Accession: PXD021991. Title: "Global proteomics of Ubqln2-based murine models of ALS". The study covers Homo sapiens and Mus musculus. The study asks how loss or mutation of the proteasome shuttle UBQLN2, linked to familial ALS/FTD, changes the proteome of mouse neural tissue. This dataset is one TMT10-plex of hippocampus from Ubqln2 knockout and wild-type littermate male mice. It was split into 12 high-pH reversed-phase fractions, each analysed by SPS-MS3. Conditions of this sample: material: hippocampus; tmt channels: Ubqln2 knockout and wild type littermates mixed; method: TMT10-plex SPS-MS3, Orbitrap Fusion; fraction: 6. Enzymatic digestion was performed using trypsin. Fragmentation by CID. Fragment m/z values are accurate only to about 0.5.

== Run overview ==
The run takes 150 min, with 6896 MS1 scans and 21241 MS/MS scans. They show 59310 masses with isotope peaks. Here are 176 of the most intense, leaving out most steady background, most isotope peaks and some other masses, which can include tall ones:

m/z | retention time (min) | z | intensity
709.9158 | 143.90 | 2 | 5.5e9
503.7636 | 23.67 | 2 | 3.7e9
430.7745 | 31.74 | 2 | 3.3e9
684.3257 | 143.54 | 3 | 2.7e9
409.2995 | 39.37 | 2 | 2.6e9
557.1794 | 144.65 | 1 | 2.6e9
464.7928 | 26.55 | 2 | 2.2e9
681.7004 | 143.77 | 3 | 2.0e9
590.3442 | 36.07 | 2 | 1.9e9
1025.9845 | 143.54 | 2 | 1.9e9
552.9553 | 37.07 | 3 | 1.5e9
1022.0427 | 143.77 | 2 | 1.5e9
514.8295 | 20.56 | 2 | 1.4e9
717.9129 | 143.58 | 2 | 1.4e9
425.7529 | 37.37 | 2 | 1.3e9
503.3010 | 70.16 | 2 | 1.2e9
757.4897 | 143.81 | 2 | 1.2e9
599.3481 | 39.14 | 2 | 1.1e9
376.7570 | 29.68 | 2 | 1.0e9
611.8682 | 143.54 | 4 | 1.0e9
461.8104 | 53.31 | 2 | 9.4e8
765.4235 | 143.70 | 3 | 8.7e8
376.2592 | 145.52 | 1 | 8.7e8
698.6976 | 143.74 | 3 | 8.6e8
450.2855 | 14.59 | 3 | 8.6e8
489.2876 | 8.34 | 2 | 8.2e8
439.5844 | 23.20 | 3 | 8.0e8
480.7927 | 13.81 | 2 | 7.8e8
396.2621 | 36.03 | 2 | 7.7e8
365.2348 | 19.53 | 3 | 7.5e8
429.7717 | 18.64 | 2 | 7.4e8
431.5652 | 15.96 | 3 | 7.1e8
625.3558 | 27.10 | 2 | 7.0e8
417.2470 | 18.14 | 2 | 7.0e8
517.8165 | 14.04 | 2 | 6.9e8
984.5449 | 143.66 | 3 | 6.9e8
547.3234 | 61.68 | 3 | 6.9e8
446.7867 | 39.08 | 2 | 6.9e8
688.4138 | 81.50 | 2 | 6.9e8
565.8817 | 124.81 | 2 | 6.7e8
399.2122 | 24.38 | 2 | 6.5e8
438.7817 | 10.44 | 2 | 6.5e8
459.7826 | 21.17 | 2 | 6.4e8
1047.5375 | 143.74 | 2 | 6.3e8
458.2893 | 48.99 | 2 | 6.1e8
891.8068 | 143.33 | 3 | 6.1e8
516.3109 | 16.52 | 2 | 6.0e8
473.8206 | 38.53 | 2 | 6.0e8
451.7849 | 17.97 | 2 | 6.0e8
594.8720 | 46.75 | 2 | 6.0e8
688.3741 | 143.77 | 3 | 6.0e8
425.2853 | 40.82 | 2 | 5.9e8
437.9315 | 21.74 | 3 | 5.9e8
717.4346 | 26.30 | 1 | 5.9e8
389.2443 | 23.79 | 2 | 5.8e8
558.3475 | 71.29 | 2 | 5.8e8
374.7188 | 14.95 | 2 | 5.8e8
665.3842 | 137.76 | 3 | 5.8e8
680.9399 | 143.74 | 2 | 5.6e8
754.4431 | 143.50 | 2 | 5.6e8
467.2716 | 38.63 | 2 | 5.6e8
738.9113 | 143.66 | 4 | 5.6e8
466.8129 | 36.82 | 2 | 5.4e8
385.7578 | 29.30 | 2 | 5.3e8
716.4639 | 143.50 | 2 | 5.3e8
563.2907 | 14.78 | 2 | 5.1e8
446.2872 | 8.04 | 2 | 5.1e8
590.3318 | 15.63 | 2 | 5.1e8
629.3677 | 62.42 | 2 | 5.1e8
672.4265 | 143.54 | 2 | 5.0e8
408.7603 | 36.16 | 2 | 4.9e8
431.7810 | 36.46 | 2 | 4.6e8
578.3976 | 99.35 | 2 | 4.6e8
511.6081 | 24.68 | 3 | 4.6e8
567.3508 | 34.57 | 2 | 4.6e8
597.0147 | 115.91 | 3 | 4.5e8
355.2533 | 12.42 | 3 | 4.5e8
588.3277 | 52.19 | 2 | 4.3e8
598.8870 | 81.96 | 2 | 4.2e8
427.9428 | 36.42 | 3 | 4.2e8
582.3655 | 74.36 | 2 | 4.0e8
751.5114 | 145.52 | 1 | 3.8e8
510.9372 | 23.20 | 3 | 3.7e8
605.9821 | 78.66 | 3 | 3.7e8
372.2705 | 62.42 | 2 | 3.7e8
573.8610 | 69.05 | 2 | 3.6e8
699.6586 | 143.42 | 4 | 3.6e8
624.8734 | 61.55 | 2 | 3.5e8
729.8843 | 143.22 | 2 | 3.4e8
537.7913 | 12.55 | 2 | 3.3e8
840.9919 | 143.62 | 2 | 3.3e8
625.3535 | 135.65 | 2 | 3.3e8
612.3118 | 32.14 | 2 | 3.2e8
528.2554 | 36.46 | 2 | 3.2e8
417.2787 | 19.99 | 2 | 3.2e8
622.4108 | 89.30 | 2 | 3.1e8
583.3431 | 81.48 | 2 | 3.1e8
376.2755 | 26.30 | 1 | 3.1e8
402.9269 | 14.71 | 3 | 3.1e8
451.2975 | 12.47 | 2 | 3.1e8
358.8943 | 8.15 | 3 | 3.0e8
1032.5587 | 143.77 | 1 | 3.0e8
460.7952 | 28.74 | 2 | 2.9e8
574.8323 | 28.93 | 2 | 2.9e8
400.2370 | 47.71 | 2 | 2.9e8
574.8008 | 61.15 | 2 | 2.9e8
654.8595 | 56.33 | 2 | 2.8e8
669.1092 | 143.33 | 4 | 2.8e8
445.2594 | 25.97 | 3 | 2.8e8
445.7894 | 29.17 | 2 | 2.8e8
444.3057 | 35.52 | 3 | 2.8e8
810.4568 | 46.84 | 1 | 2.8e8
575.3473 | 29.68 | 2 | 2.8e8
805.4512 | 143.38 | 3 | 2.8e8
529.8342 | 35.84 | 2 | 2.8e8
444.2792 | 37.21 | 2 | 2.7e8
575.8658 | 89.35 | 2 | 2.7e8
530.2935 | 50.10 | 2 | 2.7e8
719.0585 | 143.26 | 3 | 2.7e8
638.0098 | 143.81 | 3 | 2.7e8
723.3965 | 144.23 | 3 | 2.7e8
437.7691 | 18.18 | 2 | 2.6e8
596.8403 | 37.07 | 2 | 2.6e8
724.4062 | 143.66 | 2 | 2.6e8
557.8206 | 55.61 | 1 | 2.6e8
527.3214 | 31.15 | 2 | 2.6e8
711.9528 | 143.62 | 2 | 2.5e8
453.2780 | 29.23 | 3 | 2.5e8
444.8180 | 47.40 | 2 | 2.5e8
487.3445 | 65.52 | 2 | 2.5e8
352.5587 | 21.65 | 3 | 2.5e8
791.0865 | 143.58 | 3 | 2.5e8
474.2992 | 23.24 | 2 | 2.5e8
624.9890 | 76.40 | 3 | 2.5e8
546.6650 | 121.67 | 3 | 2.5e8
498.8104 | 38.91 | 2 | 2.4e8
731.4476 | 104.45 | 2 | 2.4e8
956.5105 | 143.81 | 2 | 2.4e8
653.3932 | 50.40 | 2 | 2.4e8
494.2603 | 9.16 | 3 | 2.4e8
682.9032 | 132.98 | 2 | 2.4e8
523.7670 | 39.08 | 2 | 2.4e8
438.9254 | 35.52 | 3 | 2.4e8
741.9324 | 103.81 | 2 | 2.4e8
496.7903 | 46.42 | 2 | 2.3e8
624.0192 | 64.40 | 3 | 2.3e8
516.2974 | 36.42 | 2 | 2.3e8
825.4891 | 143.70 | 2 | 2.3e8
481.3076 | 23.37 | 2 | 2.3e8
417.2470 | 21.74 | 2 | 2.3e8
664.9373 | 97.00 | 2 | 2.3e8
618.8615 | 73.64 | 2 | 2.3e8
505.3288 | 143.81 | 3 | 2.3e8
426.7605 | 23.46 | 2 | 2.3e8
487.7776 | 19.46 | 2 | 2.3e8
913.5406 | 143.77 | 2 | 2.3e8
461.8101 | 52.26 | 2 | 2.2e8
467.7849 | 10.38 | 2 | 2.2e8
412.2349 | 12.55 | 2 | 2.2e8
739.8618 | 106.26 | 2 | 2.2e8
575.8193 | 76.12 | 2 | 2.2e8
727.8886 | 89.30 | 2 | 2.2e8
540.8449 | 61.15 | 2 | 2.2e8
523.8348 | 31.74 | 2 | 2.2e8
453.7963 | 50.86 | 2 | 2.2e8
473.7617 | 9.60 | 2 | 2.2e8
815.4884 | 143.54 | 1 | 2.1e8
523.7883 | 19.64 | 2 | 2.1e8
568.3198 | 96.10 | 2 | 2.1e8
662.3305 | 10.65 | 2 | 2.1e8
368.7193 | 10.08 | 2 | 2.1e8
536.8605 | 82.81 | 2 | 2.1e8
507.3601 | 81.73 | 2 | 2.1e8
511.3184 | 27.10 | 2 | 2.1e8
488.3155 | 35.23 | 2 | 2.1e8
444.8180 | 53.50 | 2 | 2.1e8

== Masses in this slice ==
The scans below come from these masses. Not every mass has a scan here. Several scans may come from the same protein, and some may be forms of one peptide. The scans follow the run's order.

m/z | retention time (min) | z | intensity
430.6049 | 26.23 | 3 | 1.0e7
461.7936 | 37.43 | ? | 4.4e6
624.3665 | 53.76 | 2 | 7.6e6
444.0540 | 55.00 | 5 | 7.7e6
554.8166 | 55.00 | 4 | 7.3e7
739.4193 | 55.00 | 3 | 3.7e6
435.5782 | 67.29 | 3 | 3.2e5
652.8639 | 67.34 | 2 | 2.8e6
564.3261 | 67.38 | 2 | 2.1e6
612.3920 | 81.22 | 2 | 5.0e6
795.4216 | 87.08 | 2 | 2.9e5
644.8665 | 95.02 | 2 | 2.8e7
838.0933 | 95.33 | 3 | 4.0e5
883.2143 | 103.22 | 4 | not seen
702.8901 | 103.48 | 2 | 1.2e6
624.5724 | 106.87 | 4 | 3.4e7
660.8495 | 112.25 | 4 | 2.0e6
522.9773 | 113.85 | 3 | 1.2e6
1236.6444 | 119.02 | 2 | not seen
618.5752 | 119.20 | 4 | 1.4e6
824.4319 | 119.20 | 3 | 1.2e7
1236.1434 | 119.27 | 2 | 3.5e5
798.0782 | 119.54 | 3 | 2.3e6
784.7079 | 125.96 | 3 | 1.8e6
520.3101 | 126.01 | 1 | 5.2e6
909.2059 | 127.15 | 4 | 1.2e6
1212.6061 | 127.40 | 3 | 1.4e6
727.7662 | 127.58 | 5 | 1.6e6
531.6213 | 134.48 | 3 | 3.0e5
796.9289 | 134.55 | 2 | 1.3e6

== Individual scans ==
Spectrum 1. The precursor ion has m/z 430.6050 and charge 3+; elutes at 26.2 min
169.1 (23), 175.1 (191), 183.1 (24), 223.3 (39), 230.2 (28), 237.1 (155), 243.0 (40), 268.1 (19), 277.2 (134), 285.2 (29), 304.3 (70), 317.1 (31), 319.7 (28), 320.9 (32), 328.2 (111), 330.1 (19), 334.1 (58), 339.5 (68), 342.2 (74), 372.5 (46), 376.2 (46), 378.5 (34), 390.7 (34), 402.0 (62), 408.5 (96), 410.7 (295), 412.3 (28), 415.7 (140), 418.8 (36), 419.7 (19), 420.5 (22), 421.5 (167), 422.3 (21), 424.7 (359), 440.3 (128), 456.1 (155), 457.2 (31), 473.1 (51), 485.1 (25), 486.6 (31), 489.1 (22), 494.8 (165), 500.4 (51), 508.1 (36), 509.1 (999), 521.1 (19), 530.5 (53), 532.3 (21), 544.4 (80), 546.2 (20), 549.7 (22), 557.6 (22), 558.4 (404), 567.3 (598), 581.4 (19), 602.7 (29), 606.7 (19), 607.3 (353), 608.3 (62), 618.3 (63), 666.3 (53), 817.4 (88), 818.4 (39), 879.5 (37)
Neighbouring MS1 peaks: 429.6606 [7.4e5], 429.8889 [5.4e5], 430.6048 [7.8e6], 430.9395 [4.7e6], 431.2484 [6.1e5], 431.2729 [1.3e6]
Peaks accounted for: 175.1 [y1 +R], 607.3 [y5], 304.3 [y5++], 817.4 [y7 +PL], 317.1 [b1 +[+229.1629]-S], 473.1 [b2 +R], 237.1 [b2++], 342.2 [b4++ +PL], 390.7 [b5++ +P], 879.5 [b6 +V], 440.3 [b6++], 509.1 [b7++ +H], 558.4 [b8++ +V], 456.1 [b2-NH3], 424.7 [prec-H2O+++], 457.2 [b2-NH3 isotope], 608.3 [y5 isotope], 818.4 [y7 isotope]
Peptide call: [+229.1629]-SRPLPVHVR
Confidence: 0.99
Could also be: -
Source protein: Immunoglobulin superfamily member 8 (Igsf8, Q8R366)

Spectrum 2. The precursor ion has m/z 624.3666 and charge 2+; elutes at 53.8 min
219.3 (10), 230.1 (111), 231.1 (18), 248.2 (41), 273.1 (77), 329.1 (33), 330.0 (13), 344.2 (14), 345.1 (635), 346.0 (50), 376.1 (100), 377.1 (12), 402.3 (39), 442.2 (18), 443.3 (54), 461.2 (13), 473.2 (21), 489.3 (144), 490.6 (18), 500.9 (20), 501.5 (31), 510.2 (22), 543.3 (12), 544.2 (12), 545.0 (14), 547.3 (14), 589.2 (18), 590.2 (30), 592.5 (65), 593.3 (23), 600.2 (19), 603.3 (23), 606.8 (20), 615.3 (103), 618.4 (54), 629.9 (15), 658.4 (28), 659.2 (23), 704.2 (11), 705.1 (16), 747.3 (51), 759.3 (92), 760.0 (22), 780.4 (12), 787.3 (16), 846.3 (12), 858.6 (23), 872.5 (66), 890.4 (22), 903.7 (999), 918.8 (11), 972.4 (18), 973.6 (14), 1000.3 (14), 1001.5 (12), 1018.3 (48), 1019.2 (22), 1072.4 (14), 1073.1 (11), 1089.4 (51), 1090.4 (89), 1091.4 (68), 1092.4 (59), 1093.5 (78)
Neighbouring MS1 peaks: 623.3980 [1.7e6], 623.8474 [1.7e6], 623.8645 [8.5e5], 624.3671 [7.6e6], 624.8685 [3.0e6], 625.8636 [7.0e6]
Peaks accounted for: 376.1 [y1 +K[+229.1629]], 618.4 [y3 +LE], 747.3 [y4 +E], 903.7 [y6 +GV], 345.1 [b1 +[+229.1629]-D], 402.3 [b2 +G], 501.5 [b3 +V], 872.5 [b6 +ELE], 473.2 [a3], 615.3 [prec-H2O++], 377.1 [y1 isotope]
Peptide call: [+229.1629]-DGVELEK[+229.1629]
Confidence: 0.40
Could also be: [+229.1629]-DGVEIEK[+229.1629] - 0.20; [+229.1629]-DGVEEIK[+229.1629] - 0.15; anything else - 0.25
Source protein: Shiftless antiviral inhibitor of ribosomal frameshifting protein homolog (Shfl, Q8CAK3) (or a close relative), if the peptide is right

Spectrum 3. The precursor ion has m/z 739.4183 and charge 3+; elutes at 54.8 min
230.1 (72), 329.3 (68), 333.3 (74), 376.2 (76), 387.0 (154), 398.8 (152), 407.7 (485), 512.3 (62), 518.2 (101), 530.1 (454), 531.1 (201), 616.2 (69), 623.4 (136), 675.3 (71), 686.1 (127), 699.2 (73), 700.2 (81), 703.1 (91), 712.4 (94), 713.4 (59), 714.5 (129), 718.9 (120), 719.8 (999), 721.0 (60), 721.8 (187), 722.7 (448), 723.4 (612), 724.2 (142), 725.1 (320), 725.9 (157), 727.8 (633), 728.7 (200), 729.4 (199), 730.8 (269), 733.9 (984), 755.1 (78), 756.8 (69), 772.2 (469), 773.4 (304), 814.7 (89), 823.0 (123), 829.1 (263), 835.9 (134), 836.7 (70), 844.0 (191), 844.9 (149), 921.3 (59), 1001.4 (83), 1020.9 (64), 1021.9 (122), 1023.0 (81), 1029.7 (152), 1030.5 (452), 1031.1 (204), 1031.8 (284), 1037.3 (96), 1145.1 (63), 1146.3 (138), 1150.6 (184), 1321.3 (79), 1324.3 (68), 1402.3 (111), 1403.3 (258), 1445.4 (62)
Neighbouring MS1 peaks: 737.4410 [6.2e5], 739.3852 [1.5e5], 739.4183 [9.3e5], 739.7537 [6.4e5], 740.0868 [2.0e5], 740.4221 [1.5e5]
Peaks accounted for: 530.1 [y3 +PGK[+229.1629]], 686.1 [y4 +R], 407.7 [y5++ +Q], 1030.5 [y7 +SE], 616.2 [y9++ +LS], 722.7 [y11++ +TL], 829.1 [y13++ +PD], 329.3 [b4++], 772.2 [b5 +D], 844.0 [b13++], 921.3 [b15++ +PG], 512.3 [y3-H2O], 755.1 [b5-NH3], 756.8 [b12-H2O++], 387.0 [b5++ or b2-NH3], 531.1 [y3 isotope]
Peptide call: [+229.1629]-SSRPDTLLSSEQRPGK[+229.1629]
Confidence: 0.99
Could also be: -
Source protein: Microtubule-associated protein 1A (Map1a, Q9QYR6)

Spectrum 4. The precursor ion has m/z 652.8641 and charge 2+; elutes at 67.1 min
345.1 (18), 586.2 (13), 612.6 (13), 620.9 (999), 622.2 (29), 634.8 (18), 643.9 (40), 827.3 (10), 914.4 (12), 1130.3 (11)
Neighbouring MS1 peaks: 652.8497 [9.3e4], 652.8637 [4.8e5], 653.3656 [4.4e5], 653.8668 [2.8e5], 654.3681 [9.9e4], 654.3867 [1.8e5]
Peaks accounted for: 345.1 [b1 +[+229.1629]-D], 586.2 [b3 +IQ], 827.3 [b5 +IQ], 643.9 [prec-H2O++]
Peptide call: [+229.1629]-DIQIQVM[+15.9949]GR
Confidence: 0.90
Could also be: -
Source protein: Adenylyl cyclase-associated protein 2 (Cap2, Q9CYT6)

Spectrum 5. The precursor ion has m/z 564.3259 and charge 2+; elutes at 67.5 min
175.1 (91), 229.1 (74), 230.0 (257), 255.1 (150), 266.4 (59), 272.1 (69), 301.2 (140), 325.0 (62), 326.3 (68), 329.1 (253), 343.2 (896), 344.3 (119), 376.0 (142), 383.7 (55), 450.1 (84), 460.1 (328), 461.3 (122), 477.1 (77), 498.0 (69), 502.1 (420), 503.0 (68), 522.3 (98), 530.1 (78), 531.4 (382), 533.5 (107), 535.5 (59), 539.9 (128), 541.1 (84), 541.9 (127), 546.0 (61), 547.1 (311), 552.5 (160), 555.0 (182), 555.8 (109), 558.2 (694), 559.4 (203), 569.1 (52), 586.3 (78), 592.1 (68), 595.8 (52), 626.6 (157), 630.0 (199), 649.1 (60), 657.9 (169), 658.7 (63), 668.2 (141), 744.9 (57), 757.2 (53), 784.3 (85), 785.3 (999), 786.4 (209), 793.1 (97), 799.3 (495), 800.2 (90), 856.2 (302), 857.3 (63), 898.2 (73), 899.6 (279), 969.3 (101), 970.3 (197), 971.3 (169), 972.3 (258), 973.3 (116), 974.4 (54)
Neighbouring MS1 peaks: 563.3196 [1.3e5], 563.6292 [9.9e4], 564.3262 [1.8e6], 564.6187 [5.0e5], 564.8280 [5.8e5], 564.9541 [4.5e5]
Peaks accounted for: 175.1 [y1 +R], 272.1 [y2 +P], 343.2 [y3 +A], 569.1 [y5 +PE], 668.2 [y6 +V], 799.3 [y7 +M], 329.1 [b1 +[+229.1629]-V], 460.1 [b2 +M], 785.3 [b5 +VPE], 856.2 [b6 +A], 255.1 [y2-NH3], 325.0 [y3-H2O], 301.2 [a1], 531.4 [a3], 461.3 [b2 isotope], 786.4 [b5 isotope], 800.2 [y7 isotope], 857.3 [b6 isotope]
Peptide call: [+229.1629]-VMVPEAPR
Confidence: 0.98
Could also be: -
Source protein: Hydroxyacyl-thioester dehydratase type 2 (Rpp14, J3QMX0)

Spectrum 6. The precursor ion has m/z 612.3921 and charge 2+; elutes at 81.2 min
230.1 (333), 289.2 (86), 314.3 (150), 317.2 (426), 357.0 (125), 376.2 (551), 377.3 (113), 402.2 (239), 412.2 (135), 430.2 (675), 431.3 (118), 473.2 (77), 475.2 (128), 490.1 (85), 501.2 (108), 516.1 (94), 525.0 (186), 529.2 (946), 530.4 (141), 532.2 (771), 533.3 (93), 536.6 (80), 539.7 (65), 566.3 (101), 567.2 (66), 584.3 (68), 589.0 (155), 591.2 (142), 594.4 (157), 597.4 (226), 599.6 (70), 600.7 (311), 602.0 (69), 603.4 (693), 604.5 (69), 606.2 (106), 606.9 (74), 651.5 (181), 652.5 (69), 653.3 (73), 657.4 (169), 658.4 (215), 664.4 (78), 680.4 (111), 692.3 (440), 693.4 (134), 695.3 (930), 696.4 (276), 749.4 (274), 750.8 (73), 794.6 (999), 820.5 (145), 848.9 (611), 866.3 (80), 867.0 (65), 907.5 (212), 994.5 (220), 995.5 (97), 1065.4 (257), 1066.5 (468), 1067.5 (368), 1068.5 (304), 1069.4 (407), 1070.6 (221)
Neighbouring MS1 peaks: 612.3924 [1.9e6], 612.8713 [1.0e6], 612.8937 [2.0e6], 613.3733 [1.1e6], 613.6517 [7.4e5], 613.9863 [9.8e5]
Peaks accounted for: 376.2 [y1 +K[+229.1629]], 475.2 [y2 +V], 532.2 [y3 +G], 695.3 [y4 +Y], 794.6 [y5 +V], 907.5 [y6 +I], 317.2 [b1 +[+229.1629]-S], 430.2 [b2 +I], 529.2 [b3 +V], 692.3 [b4 +Y], 749.4 [b5 +G], 412.2 [b2-H2O], 289.2 [a1], 402.2 [a2], 501.2 [a3], 664.4 [a4], 603.4 [prec-H2O++], 377.3 [y1 isotope], 431.3 [b2 isotope], 530.4 [b3 isotope], 533.3 [y3 isotope], 693.4 [b4 isotope], 696.4 [y4 isotope]
Peptide call: [+229.1629]-SIVYGVK[+229.1629]
Confidence: 0.99
Could also be: -
Source protein: Shiftless antiviral inhibitor of ribosomal frameshifting protein homolog (Shfl, Q8CAK3)

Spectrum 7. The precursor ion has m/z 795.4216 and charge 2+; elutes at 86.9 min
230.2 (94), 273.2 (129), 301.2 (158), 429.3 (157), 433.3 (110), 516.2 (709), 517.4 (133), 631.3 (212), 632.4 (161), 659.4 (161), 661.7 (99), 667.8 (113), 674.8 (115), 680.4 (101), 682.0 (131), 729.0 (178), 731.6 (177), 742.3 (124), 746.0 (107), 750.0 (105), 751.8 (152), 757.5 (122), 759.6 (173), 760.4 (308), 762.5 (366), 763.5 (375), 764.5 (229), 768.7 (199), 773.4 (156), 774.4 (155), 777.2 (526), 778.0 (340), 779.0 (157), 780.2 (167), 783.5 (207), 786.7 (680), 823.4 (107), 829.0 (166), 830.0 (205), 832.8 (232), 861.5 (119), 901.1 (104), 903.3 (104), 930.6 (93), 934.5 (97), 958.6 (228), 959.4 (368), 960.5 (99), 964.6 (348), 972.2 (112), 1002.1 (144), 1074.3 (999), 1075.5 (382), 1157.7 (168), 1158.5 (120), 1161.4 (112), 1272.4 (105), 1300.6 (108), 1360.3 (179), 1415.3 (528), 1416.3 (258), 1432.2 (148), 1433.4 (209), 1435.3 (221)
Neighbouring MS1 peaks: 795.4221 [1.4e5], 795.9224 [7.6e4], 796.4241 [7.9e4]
Peaks accounted for: 631.3 [y5], 760.4 [y6 +E], 930.6 [y8 +AV], 1161.4 [y11 +SSG], 301.2 [b1 +[+229.1629]-A], 429.3 [b2 +Q], 959.4 [b8], 1300.6 [b11 +DIL], 742.3 [y6-H2O], 273.2 [a1], 516.2 [y4 or b3], 1074.3 [y10 or b9], 786.7 [prec-H2O++], 960.5 [b8 isotope]
Peptide call: [+229.1629]-AQSSGAVEDILDR
Confidence: 0.99
Could also be: -
Source protein: BET1-like protein (Bet1l, O35153)

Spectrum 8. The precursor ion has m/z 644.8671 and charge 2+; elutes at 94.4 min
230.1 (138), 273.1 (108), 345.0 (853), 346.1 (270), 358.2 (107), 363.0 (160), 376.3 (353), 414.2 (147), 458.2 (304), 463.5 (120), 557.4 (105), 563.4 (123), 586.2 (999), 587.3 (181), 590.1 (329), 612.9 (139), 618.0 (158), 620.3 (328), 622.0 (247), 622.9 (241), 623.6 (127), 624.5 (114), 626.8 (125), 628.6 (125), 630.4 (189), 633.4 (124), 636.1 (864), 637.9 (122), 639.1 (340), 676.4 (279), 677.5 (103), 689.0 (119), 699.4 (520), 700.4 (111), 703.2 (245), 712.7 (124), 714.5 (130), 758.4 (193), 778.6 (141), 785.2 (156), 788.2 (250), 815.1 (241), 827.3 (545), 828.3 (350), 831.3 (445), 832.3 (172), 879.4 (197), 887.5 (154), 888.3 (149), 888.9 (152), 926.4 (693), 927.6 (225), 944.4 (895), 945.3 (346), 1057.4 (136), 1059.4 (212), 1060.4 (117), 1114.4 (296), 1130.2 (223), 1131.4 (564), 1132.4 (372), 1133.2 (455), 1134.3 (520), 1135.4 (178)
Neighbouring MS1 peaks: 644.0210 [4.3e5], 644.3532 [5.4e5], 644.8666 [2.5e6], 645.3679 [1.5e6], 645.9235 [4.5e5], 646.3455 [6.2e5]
Relative to scan 4, this peptide measures about 15.99 Da lighter. The peaks in common include that scan's b1, b3 and b5.
Peaks accounted for: 363.0 [y3 +MGR], 590.1 [y5 +QV], 703.2 [y6 +I], 831.3 [y7 +Q], 944.4 [y8 +I], 345.0 [b1 +[+229.1629]-D], 458.2 [b2 +I], 586.2 [b3 +Q], 699.4 [b4 +I], 827.3 [b5 +Q], 926.4 [b6 +V], 1057.4 [b7 +M], 1114.4 [b8 +G], 636.1 [prec-H2O++], 587.3 [b3 isotope], 700.4 [b4 isotope], 828.3 [b5 isotope], 832.3 [y7 isotope], 927.6 [b6 isotope], 945.3 [y8 isotope]
Peptide call: [+229.1629]-DIQIQVMGR
Confidence: 0.99
Could also be: -
Source protein: Adenylyl cyclase-associated protein 2 (Cap2, Q9CYT6)

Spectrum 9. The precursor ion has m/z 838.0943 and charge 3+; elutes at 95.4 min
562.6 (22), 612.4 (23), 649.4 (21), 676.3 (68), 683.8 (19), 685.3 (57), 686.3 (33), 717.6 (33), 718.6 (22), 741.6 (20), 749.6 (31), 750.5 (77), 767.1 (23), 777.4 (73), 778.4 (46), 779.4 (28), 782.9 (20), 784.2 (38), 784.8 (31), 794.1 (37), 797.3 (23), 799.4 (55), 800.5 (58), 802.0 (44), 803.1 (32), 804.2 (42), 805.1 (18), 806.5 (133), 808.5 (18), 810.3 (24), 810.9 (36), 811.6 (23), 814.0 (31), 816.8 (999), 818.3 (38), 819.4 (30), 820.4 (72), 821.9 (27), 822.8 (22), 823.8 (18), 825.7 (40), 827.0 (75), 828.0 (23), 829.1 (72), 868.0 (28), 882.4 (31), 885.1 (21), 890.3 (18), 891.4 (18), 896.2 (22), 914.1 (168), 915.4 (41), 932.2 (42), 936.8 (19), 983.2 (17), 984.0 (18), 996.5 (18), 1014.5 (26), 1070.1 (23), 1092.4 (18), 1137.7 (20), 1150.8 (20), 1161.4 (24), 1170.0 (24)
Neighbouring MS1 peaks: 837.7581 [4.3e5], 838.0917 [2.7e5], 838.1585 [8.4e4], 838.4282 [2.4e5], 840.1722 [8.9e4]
Peaks accounted for: 777.4 [y7], 685.3 [b5], 784.2 [b6 +V], 1014.5 [b8 +ET], 914.1 [y16++ or y8], 686.3 [b5 isotope], 778.4 [y7 isotope]
Peptide call: [+229.1629]-VLAGDVETHAEM[+15.9949]VHGAFQAQR picked at isotope +1
Confidence: 0.80
Could also be: [+229.1629]-VLAGDVETHAEM[+15.9949]VHGAFQ[+0.9840]AQR - 0.05; anything else - 0.15
Source protein: Adenylyl cyclase-associated protein 2 (Cap2, Q9CYT6)

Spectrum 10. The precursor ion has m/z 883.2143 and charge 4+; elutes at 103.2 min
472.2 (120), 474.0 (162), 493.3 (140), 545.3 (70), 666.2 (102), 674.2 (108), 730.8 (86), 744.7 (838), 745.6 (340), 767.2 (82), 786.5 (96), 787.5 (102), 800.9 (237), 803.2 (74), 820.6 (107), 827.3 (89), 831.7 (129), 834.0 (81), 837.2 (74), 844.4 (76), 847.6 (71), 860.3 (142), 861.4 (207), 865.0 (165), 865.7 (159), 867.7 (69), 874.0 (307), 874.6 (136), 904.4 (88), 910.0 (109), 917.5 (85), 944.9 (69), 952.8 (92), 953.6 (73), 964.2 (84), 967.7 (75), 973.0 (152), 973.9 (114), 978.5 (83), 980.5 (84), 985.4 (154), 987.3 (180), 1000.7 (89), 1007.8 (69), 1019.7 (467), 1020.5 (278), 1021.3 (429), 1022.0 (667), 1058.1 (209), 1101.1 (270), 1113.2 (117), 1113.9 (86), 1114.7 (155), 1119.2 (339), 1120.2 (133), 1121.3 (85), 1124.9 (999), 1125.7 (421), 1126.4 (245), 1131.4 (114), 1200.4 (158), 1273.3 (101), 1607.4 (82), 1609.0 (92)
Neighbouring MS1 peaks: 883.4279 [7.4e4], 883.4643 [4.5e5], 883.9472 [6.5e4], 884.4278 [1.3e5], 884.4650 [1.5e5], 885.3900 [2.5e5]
Peaks accounted for: 472.2 [y4], 985.4 [y7 +GK[+229.1629]V], 493.3 [y7++], 1114.7 [y8 +E], 831.7 [y13++], 944.9 [y15++ +PE], 973.0 [y16++ +G], 1022.0 [y17++ +P], 910.0 [y21+++], 952.8 [y22+++ +E], 1019.7 [y24+++ +AE], 1058.1 [y25+++ +D], 474.0 [b2 +[+229.1629]-ED], 545.3 [b3 +A], 674.2 [b4 +E], 803.2 [b5 +E], 1131.4 [b8 +QTV], 744.7 [b9++ +K[+229.1629]], 1273.3 [b19++], 987.3 [b21+++ +GK[+229.1629]], 1119.2 [b25+++], 967.7 [y7-H2O]
Peptide call: [+229.1629]-EDAEEQTVK[+229.1629]PGPEEAMSEEGK[+229.1629]VPLSR
Confidence: 0.99
Could also be: -
Source protein: Microtubule-associated protein 1A (Map1a, Q9QYR6)

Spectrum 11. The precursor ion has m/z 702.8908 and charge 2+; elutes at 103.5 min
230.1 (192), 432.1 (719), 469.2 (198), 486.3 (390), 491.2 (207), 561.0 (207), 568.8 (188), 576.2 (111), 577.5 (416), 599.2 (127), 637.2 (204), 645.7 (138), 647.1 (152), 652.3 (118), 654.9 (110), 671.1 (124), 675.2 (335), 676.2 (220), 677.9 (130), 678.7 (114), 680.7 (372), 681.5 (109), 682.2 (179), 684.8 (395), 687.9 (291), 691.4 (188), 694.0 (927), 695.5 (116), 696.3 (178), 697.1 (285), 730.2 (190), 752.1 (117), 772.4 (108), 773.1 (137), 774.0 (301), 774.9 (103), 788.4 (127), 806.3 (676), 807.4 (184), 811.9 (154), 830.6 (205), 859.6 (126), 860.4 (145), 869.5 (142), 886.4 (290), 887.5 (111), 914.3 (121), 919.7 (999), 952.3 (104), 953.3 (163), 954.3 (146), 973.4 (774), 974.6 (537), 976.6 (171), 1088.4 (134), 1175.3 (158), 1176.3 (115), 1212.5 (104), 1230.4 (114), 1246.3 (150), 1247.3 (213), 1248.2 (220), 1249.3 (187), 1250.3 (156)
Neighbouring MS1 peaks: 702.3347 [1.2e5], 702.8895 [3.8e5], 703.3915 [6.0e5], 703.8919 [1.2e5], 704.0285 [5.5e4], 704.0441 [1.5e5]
Peaks accounted for: 486.3 [y4], 599.2 [y5 +L], 730.2 [y6 +M], 886.4 [y8 +GV], 973.4 [y9 +S], 1088.4 [y10 +D], 432.1 [b2 +[+229.1629]-SD], 576.2 [b4 +SG], 675.2 [b5 +V], 806.3 [b6 +M], 1230.4 [b10], 469.2 [y4-NH3], 788.4 [b6-H2O], 1212.5 [b10-H2O], 491.2 [a3], 694.0 [prec-H2O++], 807.4 [b6 isotope], 887.5 [y8 isotope], 974.6 [y9 isotope]
Peptide call: [+229.1629]-SDSGVMLPTLR
Confidence: 0.99
Could also be: -
Source protein: DENN domain-containing protein 5B (Dennd5b, A2RSQ0)

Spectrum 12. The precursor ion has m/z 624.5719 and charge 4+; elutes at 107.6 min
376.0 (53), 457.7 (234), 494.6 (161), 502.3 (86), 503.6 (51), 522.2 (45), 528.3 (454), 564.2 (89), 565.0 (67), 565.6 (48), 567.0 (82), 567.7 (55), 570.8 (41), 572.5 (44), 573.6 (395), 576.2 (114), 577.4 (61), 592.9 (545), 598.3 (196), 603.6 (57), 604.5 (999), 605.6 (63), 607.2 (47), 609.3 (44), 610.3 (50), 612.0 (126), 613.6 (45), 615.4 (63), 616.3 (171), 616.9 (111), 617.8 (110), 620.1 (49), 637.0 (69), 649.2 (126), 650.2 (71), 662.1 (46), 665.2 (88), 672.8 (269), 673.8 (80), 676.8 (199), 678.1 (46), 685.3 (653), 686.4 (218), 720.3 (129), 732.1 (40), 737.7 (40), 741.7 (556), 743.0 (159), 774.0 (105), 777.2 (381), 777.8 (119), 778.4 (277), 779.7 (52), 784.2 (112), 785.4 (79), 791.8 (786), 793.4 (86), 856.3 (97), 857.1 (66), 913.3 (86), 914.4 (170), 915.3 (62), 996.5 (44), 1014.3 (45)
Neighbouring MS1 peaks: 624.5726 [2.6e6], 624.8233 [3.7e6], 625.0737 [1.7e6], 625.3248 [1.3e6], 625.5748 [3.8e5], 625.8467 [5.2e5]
Peaks accounted for: 502.3 [y4], 649.2 [y5 +F], 720.3 [y6 +A], 777.2 [y7 +G], 914.4 [y8 +H], 672.8 [y12++], 494.6 [y13+++ +H], 528.3 [y14+++ +T], 856.3 [y15++ +E], 604.5 [y16+++ +V], 685.3 [b5], 784.2 [b6 +V], 913.3 [b7 +E], 576.2 [b9++ +TH], 612.0 [b10++ +A], 676.8 [b11++ +E], 573.6 [b14+++ +MVH], 592.9 [b15+++ +G], 741.7 [y13++ or b12++], 791.8 [y14++ or b13++], 650.2 [y5 isotope], 686.4 [b5 isotope], 915.3 [y8 isotope]
Peptide call: [+229.1629]-VLAGDVETHAEMVHGAFQAQR
Confidence: 0.99
Could also be: -
Source protein: Adenylyl cyclase-associated protein 2 (Cap2, Q9CYT6)

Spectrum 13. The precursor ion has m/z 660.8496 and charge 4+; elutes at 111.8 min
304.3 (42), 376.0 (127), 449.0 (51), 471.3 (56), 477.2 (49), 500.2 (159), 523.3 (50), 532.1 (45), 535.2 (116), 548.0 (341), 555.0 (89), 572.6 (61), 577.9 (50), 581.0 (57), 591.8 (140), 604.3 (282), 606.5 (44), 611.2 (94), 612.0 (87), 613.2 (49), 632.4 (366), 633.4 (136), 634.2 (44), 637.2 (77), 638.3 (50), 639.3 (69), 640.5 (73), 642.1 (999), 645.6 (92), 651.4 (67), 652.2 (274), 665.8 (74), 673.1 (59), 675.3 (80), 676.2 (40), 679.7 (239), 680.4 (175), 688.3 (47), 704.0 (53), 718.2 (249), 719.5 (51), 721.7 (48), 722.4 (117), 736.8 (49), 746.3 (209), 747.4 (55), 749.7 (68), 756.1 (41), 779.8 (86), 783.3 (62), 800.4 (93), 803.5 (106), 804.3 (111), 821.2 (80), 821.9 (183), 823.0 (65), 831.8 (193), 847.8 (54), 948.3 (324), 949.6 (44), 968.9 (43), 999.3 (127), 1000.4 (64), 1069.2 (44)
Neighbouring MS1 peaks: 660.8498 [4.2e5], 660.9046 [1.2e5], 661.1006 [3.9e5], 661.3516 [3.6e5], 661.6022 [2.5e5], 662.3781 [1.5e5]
Peaks accounted for: 532.1 [y4], 718.2 [y6 +GE], 999.3 [y9 +PAL], 500.2 [y9++], 642.1 [y12++ +PGE], 535.2 [y15+++ +ALH], 948.3 [y18++ +PGH], 632.4 [y18+++], 471.3 [b3 +[+229.1629]-AAV], 675.3 [b5 +FG], 746.3 [b6 +A], 555.0 [b10++], 611.2 [b11++ +L], 679.7 [b12++ +H], 821.9 [b15++ +PGE], 548.0 [b15+++], 779.8 [b22+++], 676.2 [b5 isotope], 747.4 [b6 isotope], 1000.4 [y9 isotope]
Peptide call: [+229.1629]-AAVFGAPGHALHPGEPALGEVEER
Confidence: 0.99
Could also be: -
Source protein: Microtubule-associated protein 1A (Map1a, Q9QYR6)

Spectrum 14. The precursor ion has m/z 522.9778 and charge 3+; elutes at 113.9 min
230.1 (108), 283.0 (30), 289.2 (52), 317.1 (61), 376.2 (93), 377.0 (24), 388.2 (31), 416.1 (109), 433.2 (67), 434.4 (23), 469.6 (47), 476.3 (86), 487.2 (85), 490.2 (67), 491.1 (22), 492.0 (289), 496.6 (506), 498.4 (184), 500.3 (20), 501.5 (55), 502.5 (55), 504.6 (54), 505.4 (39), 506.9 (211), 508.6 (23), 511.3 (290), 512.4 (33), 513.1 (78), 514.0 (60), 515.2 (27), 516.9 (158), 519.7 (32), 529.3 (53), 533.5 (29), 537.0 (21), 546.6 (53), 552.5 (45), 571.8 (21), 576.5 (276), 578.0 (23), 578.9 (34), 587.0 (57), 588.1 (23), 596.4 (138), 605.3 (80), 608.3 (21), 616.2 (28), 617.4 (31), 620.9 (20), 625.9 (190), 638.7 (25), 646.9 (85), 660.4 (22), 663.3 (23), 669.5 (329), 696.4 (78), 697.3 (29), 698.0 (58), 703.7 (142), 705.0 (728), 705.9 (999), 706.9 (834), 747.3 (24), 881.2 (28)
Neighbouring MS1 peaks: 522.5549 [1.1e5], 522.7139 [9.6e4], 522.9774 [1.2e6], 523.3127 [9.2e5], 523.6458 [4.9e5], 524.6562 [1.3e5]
Peaks accounted for: 498.4 [y4], 625.9 [y14++], 317.1 [b1 +[+229.1629]-S], 388.2 [b2 +A], 506.9 [b10++], 289.2 [a1]
Peptide call: [+229.1629]-SAAAGALGSPGLPLR
Confidence: 0.45
Could also be: anything else - 0.55
Source protein: Liprin-alpha-3 (Ppfia3, P60469), if the peptide is right

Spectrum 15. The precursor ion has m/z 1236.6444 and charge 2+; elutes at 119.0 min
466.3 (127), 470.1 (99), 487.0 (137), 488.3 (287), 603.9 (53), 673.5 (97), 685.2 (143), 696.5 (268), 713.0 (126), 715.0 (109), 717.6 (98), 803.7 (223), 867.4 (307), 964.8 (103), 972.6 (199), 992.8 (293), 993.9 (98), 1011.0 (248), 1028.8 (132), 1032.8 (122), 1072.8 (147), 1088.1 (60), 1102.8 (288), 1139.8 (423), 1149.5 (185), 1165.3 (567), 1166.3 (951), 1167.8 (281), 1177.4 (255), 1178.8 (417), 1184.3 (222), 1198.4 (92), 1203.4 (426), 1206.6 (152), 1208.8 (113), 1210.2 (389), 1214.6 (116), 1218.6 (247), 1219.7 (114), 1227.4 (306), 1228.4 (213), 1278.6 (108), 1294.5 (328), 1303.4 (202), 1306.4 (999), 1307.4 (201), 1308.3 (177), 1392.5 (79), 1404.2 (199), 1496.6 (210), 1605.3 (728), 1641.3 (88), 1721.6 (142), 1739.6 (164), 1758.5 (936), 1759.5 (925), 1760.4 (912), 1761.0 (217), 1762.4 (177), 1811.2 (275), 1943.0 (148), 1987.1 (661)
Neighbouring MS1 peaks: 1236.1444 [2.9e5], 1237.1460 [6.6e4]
Peaks accounted for: 1165.3 [y11], 1294.5 [y12 +E], 1758.5 [y17], 992.8 [y19++ +PE], 487.0 [b2 +[+229.1629]-QE], 713.0 [b4 +PE], 867.4 [b6 +PG], 1177.4 [b9 +PNV], 1306.4 [b10 +E], 470.1 [b2-NH3], 1721.6 [b14-NH3], 685.2 [a4], 1149.5 [a9], 1227.4 [prec-H2O++], 1307.4 [b10 isotope], 1759.5 [y17 isotope]
Peptide call: [+229.1629]-QEPEPGPNVEPSFTPPAVPPR picked at isotope +1
Confidence: 0.55
Could also be: anything else - 0.45
Source protein: Microtubule-associated protein 1A (Map1a, Q9QYR6), if the peptide is right

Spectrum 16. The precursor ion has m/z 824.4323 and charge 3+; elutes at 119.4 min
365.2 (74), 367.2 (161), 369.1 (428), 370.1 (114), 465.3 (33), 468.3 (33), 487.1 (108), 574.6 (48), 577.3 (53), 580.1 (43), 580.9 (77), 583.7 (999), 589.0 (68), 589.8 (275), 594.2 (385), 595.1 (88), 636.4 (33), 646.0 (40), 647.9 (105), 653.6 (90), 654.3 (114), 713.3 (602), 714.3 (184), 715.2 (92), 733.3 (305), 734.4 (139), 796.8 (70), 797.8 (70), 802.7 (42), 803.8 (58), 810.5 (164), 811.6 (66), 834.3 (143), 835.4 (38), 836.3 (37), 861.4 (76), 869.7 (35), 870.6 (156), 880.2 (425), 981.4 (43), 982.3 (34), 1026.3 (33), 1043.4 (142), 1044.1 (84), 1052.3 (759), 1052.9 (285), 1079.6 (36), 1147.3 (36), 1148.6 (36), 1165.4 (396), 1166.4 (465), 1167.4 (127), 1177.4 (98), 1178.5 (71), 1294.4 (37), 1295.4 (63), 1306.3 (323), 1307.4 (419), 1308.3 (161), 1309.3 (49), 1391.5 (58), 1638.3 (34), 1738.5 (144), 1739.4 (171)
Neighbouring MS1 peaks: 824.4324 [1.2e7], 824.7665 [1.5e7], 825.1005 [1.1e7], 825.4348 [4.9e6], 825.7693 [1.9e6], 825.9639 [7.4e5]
Peaks accounted for: 369.1 [y3 +PPR], 468.3 [y4 +V], 636.4 [y6 +PA], 733.3 [y7 +P], 367.2 [y7++], 834.3 [y8 +T], 981.4 [y9 +F], 1165.4 [y11 +PS], 583.7 [y11++], 1294.4 [y12 +E], 647.9 [y12++], 802.7 [y15++ +PNV], 880.2 [y17++ +PG], 487.1 [b2 +[+229.1629]-QE], 713.3 [b4 +PE], 1177.4 [b9], 1306.3 [b10 +E], 654.3 [b10++], 1738.5 [b14], 869.7 [b14++], 1052.3 [b18++], 810.5 [b13-H2O++ or b5], 1043.4 [b18-H2O++ or b18-NH3++], 370.1 [y3 isotope], 714.3 [b4 isotope], 734.4 [y7 isotope], 835.4 [y8 isotope], 982.3 [y9 isotope], 1178.5 [b9 isotope], 1739.4 [b14 isotope]
Peptide call: [+229.1629]-QEPEPGPNVEPSFTPPAVPPR
Confidence: 0.99
Could also be: -
Source protein: Microtubule-associated protein 1A (Map1a, Q9QYR6)

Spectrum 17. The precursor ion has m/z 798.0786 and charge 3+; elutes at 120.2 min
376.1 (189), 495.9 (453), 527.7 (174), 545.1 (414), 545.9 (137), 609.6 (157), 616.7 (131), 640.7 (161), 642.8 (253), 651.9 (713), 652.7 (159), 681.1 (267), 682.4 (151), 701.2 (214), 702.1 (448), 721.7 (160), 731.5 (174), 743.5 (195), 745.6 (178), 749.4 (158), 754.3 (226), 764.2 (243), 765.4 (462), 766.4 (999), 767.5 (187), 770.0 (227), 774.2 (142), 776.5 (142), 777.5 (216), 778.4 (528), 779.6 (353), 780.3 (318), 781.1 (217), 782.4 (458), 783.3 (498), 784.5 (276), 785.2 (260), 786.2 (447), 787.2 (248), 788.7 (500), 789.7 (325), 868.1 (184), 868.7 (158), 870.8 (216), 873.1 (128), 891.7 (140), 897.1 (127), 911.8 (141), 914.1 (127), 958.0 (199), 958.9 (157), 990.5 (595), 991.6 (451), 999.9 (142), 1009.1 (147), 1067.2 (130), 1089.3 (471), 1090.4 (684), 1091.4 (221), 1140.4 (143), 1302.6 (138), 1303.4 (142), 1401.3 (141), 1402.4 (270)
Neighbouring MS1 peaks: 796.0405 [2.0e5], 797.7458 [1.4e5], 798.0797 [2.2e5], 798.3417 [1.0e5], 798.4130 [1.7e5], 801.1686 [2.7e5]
Peaks accounted for: 376.1 [y4], 764.2 [y8], 1089.3 [y11 +PLD], 545.1 [y11++], 609.6 [y13++ +GA], 701.2 [y15++ +PS], 990.5 [b7], 1302.6 [b11], 651.9 [b11++], 642.8 [b11-H2O++], 991.6 [b7 isotope]
Peptide call: [+229.1629]-YSQAPTLPSGAPLDPYGAGSGR picked at isotope +1
Confidence: 0.85
Could also be: anything else - 0.15
Source protein: Liprin-alpha-3 (Ppfia3, P60469)

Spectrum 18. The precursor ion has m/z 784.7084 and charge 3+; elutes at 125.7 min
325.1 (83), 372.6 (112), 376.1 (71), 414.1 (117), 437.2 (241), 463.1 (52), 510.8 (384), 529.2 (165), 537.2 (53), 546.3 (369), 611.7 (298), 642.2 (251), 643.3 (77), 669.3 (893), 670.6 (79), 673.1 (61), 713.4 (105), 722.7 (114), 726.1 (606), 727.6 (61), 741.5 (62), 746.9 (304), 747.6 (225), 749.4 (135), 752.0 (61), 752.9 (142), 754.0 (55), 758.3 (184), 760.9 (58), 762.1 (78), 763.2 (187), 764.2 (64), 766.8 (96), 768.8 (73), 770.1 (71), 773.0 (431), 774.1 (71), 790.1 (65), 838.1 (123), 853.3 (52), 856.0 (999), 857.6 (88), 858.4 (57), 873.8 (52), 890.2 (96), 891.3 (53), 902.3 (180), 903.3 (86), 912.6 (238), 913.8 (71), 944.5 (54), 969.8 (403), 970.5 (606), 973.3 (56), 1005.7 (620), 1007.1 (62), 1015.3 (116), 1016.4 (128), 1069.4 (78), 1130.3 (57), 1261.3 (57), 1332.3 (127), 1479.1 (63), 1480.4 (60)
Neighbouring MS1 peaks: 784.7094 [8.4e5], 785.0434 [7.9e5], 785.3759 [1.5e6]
Peaks accounted for: 376.1 [y1 +K[+229.1629]], 372.6 [y4++ +PDR], 437.2 [y5++ +E], 510.8 [y6++ +M[+15.9949]], 546.3 [y7++ +A], 611.7 [y8++ +M], 669.3 [y9++ +D], 726.1 [y10++ +L], 856.0 [y12++ +ME], 912.6 [y13++ +L], 969.8 [y14++ +D], 1005.7 [y15++ +A], 1069.4 [y16++ +Q], 713.4 [y16+++], 746.9 [y17+++ +T], 414.1 [b4], 529.2 [b5 +D], 642.2 [b6 +L], 773.0 [b7 +M], 902.3 [b8 +E], 1015.3 [b9 +L], 1130.3 [b10 +D], 1261.3 [b11 +M], 853.3 [b15++], 325.1 [b3-H2O], 643.3 [b6 isotope], 774.1 [b7 isotope], 903.3 [b8 isotope]
Peptide call: [+42.0106]-ATQADLMELDMAM[+15.9949]EPDRK[+229.1629]
Confidence: 0.99
Could also be: -
Source protein: Catenin beta-1 (Ctnnb1, Q02248)

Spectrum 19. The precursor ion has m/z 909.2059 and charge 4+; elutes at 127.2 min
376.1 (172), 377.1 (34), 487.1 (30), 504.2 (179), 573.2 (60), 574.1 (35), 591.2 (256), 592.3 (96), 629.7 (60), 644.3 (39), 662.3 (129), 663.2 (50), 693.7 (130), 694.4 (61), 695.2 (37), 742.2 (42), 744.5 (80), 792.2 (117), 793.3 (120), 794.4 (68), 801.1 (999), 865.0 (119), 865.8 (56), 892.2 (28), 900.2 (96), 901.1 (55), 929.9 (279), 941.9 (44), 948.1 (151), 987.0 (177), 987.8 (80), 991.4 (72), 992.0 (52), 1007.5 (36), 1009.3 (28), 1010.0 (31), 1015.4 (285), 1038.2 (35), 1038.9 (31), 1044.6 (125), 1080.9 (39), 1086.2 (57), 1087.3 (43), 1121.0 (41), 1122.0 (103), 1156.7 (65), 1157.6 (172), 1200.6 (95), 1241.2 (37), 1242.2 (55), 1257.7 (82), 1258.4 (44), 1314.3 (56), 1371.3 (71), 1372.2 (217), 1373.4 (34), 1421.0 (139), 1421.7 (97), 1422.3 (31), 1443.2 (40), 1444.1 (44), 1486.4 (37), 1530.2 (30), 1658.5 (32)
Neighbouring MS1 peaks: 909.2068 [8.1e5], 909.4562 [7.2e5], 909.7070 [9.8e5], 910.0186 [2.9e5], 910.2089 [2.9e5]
Peaks accounted for: 376.1 [y1 +K[+229.1629]], 591.2 [y3 +SQ], 662.3 [y4 +A], 793.3 [y5 +M], 1007.5 [y7 +DV], 629.7 [b9++], 693.7 [b10++ +Q], 744.5 [b11++ +T], 801.1 [b12++ +I], 865.0 [b13++ +Q], 929.9 [b14++ +E], 987.0 [b15++ +D], 1086.2 [b17++ +PT], 1122.0 [b18++ +A], 1200.6 [b20++ +AS], 1257.7 [b22++ +GG], 1314.3 [b23++ +L], 1421.0 [b25++ +DV], 487.1 [y2-NH3], 644.3 [y4-H2O], 504.2 [y2 or y7++], 377.1 [y1 isotope], 592.3 [y3 isotope], 663.2 [y4 isotope], 794.4 [y5 isotope]
Peptide call: [+229.1629]-DRPSESDELQTIQEDPTAASGGLDVMASQK[+229.1629]
Confidence: 0.99
Could also be: -
Source protein: Myelin basic protein (Mbp, P04370)

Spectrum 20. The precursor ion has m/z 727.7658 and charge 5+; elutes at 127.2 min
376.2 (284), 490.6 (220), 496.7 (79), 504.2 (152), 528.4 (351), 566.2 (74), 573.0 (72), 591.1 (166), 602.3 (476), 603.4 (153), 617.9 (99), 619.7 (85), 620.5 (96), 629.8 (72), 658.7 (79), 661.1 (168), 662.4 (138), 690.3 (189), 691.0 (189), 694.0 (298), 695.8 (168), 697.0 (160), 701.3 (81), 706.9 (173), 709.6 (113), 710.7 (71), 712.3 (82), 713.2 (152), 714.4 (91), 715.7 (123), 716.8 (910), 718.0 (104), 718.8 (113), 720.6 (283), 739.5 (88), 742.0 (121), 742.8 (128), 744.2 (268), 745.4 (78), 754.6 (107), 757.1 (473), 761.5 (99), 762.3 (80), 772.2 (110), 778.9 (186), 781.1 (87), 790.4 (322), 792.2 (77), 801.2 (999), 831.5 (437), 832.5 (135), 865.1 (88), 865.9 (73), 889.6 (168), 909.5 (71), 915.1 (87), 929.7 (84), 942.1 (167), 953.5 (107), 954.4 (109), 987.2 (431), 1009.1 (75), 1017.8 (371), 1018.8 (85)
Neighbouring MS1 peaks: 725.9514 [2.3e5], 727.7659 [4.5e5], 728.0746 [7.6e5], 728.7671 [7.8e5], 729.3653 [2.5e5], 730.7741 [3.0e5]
Peaks accounted for: 376.2 [y1 +K[+229.1629]], 662.4 [y4 +ASQ], 831.5 [y15++], 953.5 [y17++ +ED], 1017.8 [y18++ +Q], 629.8 [b9++], 694.0 [b10++ +Q], 801.2 [b12++ +TI], 865.1 [b13++ +Q], 929.7 [b14++ +E], 987.2 [b15++ +D], 504.2 [y2 or y7++]
Peptide call: [+229.1629]-DRPSESDELQTIQEDPTAASGGLDVMASQK[+229.1629] picked at isotope +1
Confidence: 0.98
Could also be: -
Source protein: Myelin basic protein (Mbp, P04370)

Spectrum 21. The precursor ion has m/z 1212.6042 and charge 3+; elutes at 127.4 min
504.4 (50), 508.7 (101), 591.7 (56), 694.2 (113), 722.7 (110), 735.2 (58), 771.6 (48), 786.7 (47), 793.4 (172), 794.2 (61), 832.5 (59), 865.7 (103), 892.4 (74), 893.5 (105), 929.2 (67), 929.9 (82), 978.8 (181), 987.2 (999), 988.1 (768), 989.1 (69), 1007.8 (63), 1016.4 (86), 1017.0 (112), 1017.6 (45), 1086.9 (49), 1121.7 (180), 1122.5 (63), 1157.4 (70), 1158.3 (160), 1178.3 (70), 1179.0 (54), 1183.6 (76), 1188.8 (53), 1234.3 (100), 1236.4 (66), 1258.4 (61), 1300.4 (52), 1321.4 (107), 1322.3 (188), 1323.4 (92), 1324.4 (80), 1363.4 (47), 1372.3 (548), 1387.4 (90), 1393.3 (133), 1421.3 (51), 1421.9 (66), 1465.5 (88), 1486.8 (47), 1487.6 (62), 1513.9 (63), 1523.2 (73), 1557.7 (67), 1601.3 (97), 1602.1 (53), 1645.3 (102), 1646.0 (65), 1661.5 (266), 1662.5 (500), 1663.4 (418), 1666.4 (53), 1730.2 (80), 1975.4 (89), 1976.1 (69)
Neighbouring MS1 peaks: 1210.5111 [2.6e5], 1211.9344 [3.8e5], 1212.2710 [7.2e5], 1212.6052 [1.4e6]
Peaks accounted for: 793.4 [y5], 892.4 [y6 +V], 1234.3 [y10], 1321.4 [y11 +S], 1661.5 [y15], 1017.0 [y18++ +QED], 1645.3 [y29++], 1016.4 [b7], 508.7 [b7++], 1258.4 [b9 +EL], 694.2 [b10++ +Q], 1487.6 [b11 +T], 929.2 [b14++ +IQE], 987.2 [b15++ +D], 1121.7 [b18++ +PTA], 1300.4 [y23-H2O++]
Peptide call: [+229.1629]-DRPSESDELQTIQEDPTAASGGLDVMASQK[+229.1629] picked at isotope +2
Confidence: 0.55
Could also be: [+229.1629]-DRPSESDELQ[+0.9840]TIQEDPTAASGGLDVMASQK[+229.1629] picked at isotope +1 - 0.35; [+229.1629]-DRPSESDELQTIQ[+0.9840]EDPTAASGGLDVMASQK[+229.1629] picked at isotope +1 - 0.10
Source protein: Myelin basic protein (Mbp, P04370)

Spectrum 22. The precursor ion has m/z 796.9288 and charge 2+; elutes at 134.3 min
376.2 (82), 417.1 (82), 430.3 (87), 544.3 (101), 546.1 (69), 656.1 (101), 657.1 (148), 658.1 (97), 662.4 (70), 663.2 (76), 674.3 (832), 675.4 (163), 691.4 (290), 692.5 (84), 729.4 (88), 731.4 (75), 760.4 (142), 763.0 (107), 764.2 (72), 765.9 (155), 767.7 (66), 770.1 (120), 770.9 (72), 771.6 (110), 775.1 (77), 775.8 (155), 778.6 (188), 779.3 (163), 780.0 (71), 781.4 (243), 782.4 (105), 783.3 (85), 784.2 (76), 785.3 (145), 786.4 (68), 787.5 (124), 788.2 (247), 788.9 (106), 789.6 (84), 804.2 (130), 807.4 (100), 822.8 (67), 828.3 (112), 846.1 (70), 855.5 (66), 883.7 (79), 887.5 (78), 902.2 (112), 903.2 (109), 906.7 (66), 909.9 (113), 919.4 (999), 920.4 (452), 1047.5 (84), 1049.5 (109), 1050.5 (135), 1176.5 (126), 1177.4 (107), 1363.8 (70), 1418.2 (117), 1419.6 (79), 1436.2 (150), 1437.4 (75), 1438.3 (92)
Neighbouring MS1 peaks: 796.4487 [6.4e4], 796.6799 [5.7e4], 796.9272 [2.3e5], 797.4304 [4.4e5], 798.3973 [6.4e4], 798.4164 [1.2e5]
Peaks accounted for: 417.1 [y3 +LER], 546.1 [y4 +E], 674.3 [y5 +Q], 902.2 [y7 +LD], 1049.5 [y8 +F], 430.3 [b2 +[+229.1629]-SL], 544.3 [b3 +N], 691.4 [b4 +F], 804.2 [b5 +L], 919.4 [b6 +D], 1047.5 [b7 +Q], 1176.5 [b8 +E], 657.1 [y5-NH3], 663.2 [a4], 675.4 [y5 isotope], 692.5 [b4 isotope], 920.4 [b6 isotope], 1177.4 [b8 isotope]
Peptide call: [+229.1629]-SLNFLDQELER
Confidence: 0.99
Could also be: -
Source protein: Adenylate cyclase type 9 (Adcy9, P51830)

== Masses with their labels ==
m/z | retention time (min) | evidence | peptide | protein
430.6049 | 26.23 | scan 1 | [+229.1629]-SRPLPVHVR | Igsf8
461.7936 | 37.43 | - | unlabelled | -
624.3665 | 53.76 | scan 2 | [+229.1629]-DGVELEK[+229.1629] (only a guess) | Shfl (or a close relative), if the peptide is right
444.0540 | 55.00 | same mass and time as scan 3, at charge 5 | [+229.1629]-SSRPDTLLSSEQRPGK[+229.1629] | Map1a
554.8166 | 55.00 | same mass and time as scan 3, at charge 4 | [+229.1629]-SSRPDTLLSSEQRPGK[+229.1629] | Map1a
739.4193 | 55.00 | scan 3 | [+229.1629]-SSRPDTLLSSEQRPGK[+229.1629] | Map1a
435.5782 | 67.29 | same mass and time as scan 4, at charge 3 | [+229.1629]-DIQIQVM[+15.9949]GR | Cap2
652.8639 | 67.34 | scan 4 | [+229.1629]-DIQIQVM[+15.9949]GR | Cap2
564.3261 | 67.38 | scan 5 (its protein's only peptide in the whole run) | [+229.1629]-VMVPEAPR | Rpp14 (rests on one peptide)
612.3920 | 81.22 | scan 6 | [+229.1629]-SIVYGVK[+229.1629] | Shfl
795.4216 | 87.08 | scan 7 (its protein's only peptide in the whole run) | [+229.1629]-AQSSGAVEDILDR | Bet1l (rests on one peptide)
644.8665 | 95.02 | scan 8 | [+229.1629]-DIQIQVMGR | Cap2
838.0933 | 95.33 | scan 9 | [+229.1629]-VLAGDVETHAEM[+15.9949]VHGAFQAQR picked at isotope +1 (uncertain) | Cap2
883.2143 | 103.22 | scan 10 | [+229.1629]-EDAEEQTVK[+229.1629]PGPEEAMSEEGK[+229.1629]VPLSR | Map1a
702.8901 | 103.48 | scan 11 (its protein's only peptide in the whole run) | [+229.1629]-SDSGVMLPTLR | Dennd5b (rests on one peptide)
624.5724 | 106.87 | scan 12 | [+229.1629]-VLAGDVETHAEMVHGAFQAQR | Cap2
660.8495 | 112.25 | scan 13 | [+229.1629]-AAVFGAPGHALHPGEPALGEVEER | Map1a
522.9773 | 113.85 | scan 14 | [+229.1629]-SAAAGALGSPGLPLR (only a guess) | Ppfia3, if the peptide is right
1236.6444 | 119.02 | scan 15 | [+229.1629]-QEPEPGPNVEPSFTPPAVPPR picked at isotope +1 (uncertain) | Map1a, if the peptide is right
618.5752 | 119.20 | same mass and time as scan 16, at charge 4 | [+229.1629]-QEPEPGPNVEPSFTPPAVPPR | Map1a
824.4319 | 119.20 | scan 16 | [+229.1629]-QEPEPGPNVEPSFTPPAVPPR | Map1a
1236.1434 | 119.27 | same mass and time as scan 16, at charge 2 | [+229.1629]-QEPEPGPNVEPSFTPPAVPPR | Map1a
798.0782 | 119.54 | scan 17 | [+229.1629]-YSQAPTLPSGAPLDPYGAGSGR picked at isotope +1 | Ppfia3
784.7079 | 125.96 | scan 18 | [+42.0106]-ATQADLMELDMAM[+15.9949]EPDRK[+229.1629] | Ctnnb1
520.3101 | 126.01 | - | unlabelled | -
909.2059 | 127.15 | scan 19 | [+229.1629]-DRPSESDELQTIQEDPTAASGGLDVMASQK[+229.1629] | Mbp
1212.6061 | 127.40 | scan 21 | [+229.1629]-DRPSESDELQTIQEDPTAASGGLDVMASQK[+229.1629] picked at isotope +2 (uncertain) | Mbp
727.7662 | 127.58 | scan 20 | [+229.1629]-DRPSESDELQTIQEDPTAASGGLDVMASQK[+229.1629] picked at isotope +1 | Mbp
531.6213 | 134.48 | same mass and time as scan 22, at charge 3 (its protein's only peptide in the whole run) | [+229.1629]-SLNFLDQELER | Adcy9 (rests on one peptide)
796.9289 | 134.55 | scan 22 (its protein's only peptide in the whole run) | [+229.1629]-SLNFLDQELER | Adcy9 (rests on one peptide)

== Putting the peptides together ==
- Scans 3, 10, 13 and 16: 4 peptides of Microtubule-associated protein 1A (Map1a, Q9QYR6). These scans cover residues 955-978, 1036-1061, 2018-2038 and 2378-2393 of its 2776 residues. Scan 15 may belong here too.
- Scans 4, 8, 9 and 12: 2 peptides of Adenylyl cyclase-associated protein 2 (Cap2, Q9CYT6). These scans cover residues 66-86 and 398-406 of its 476 residues.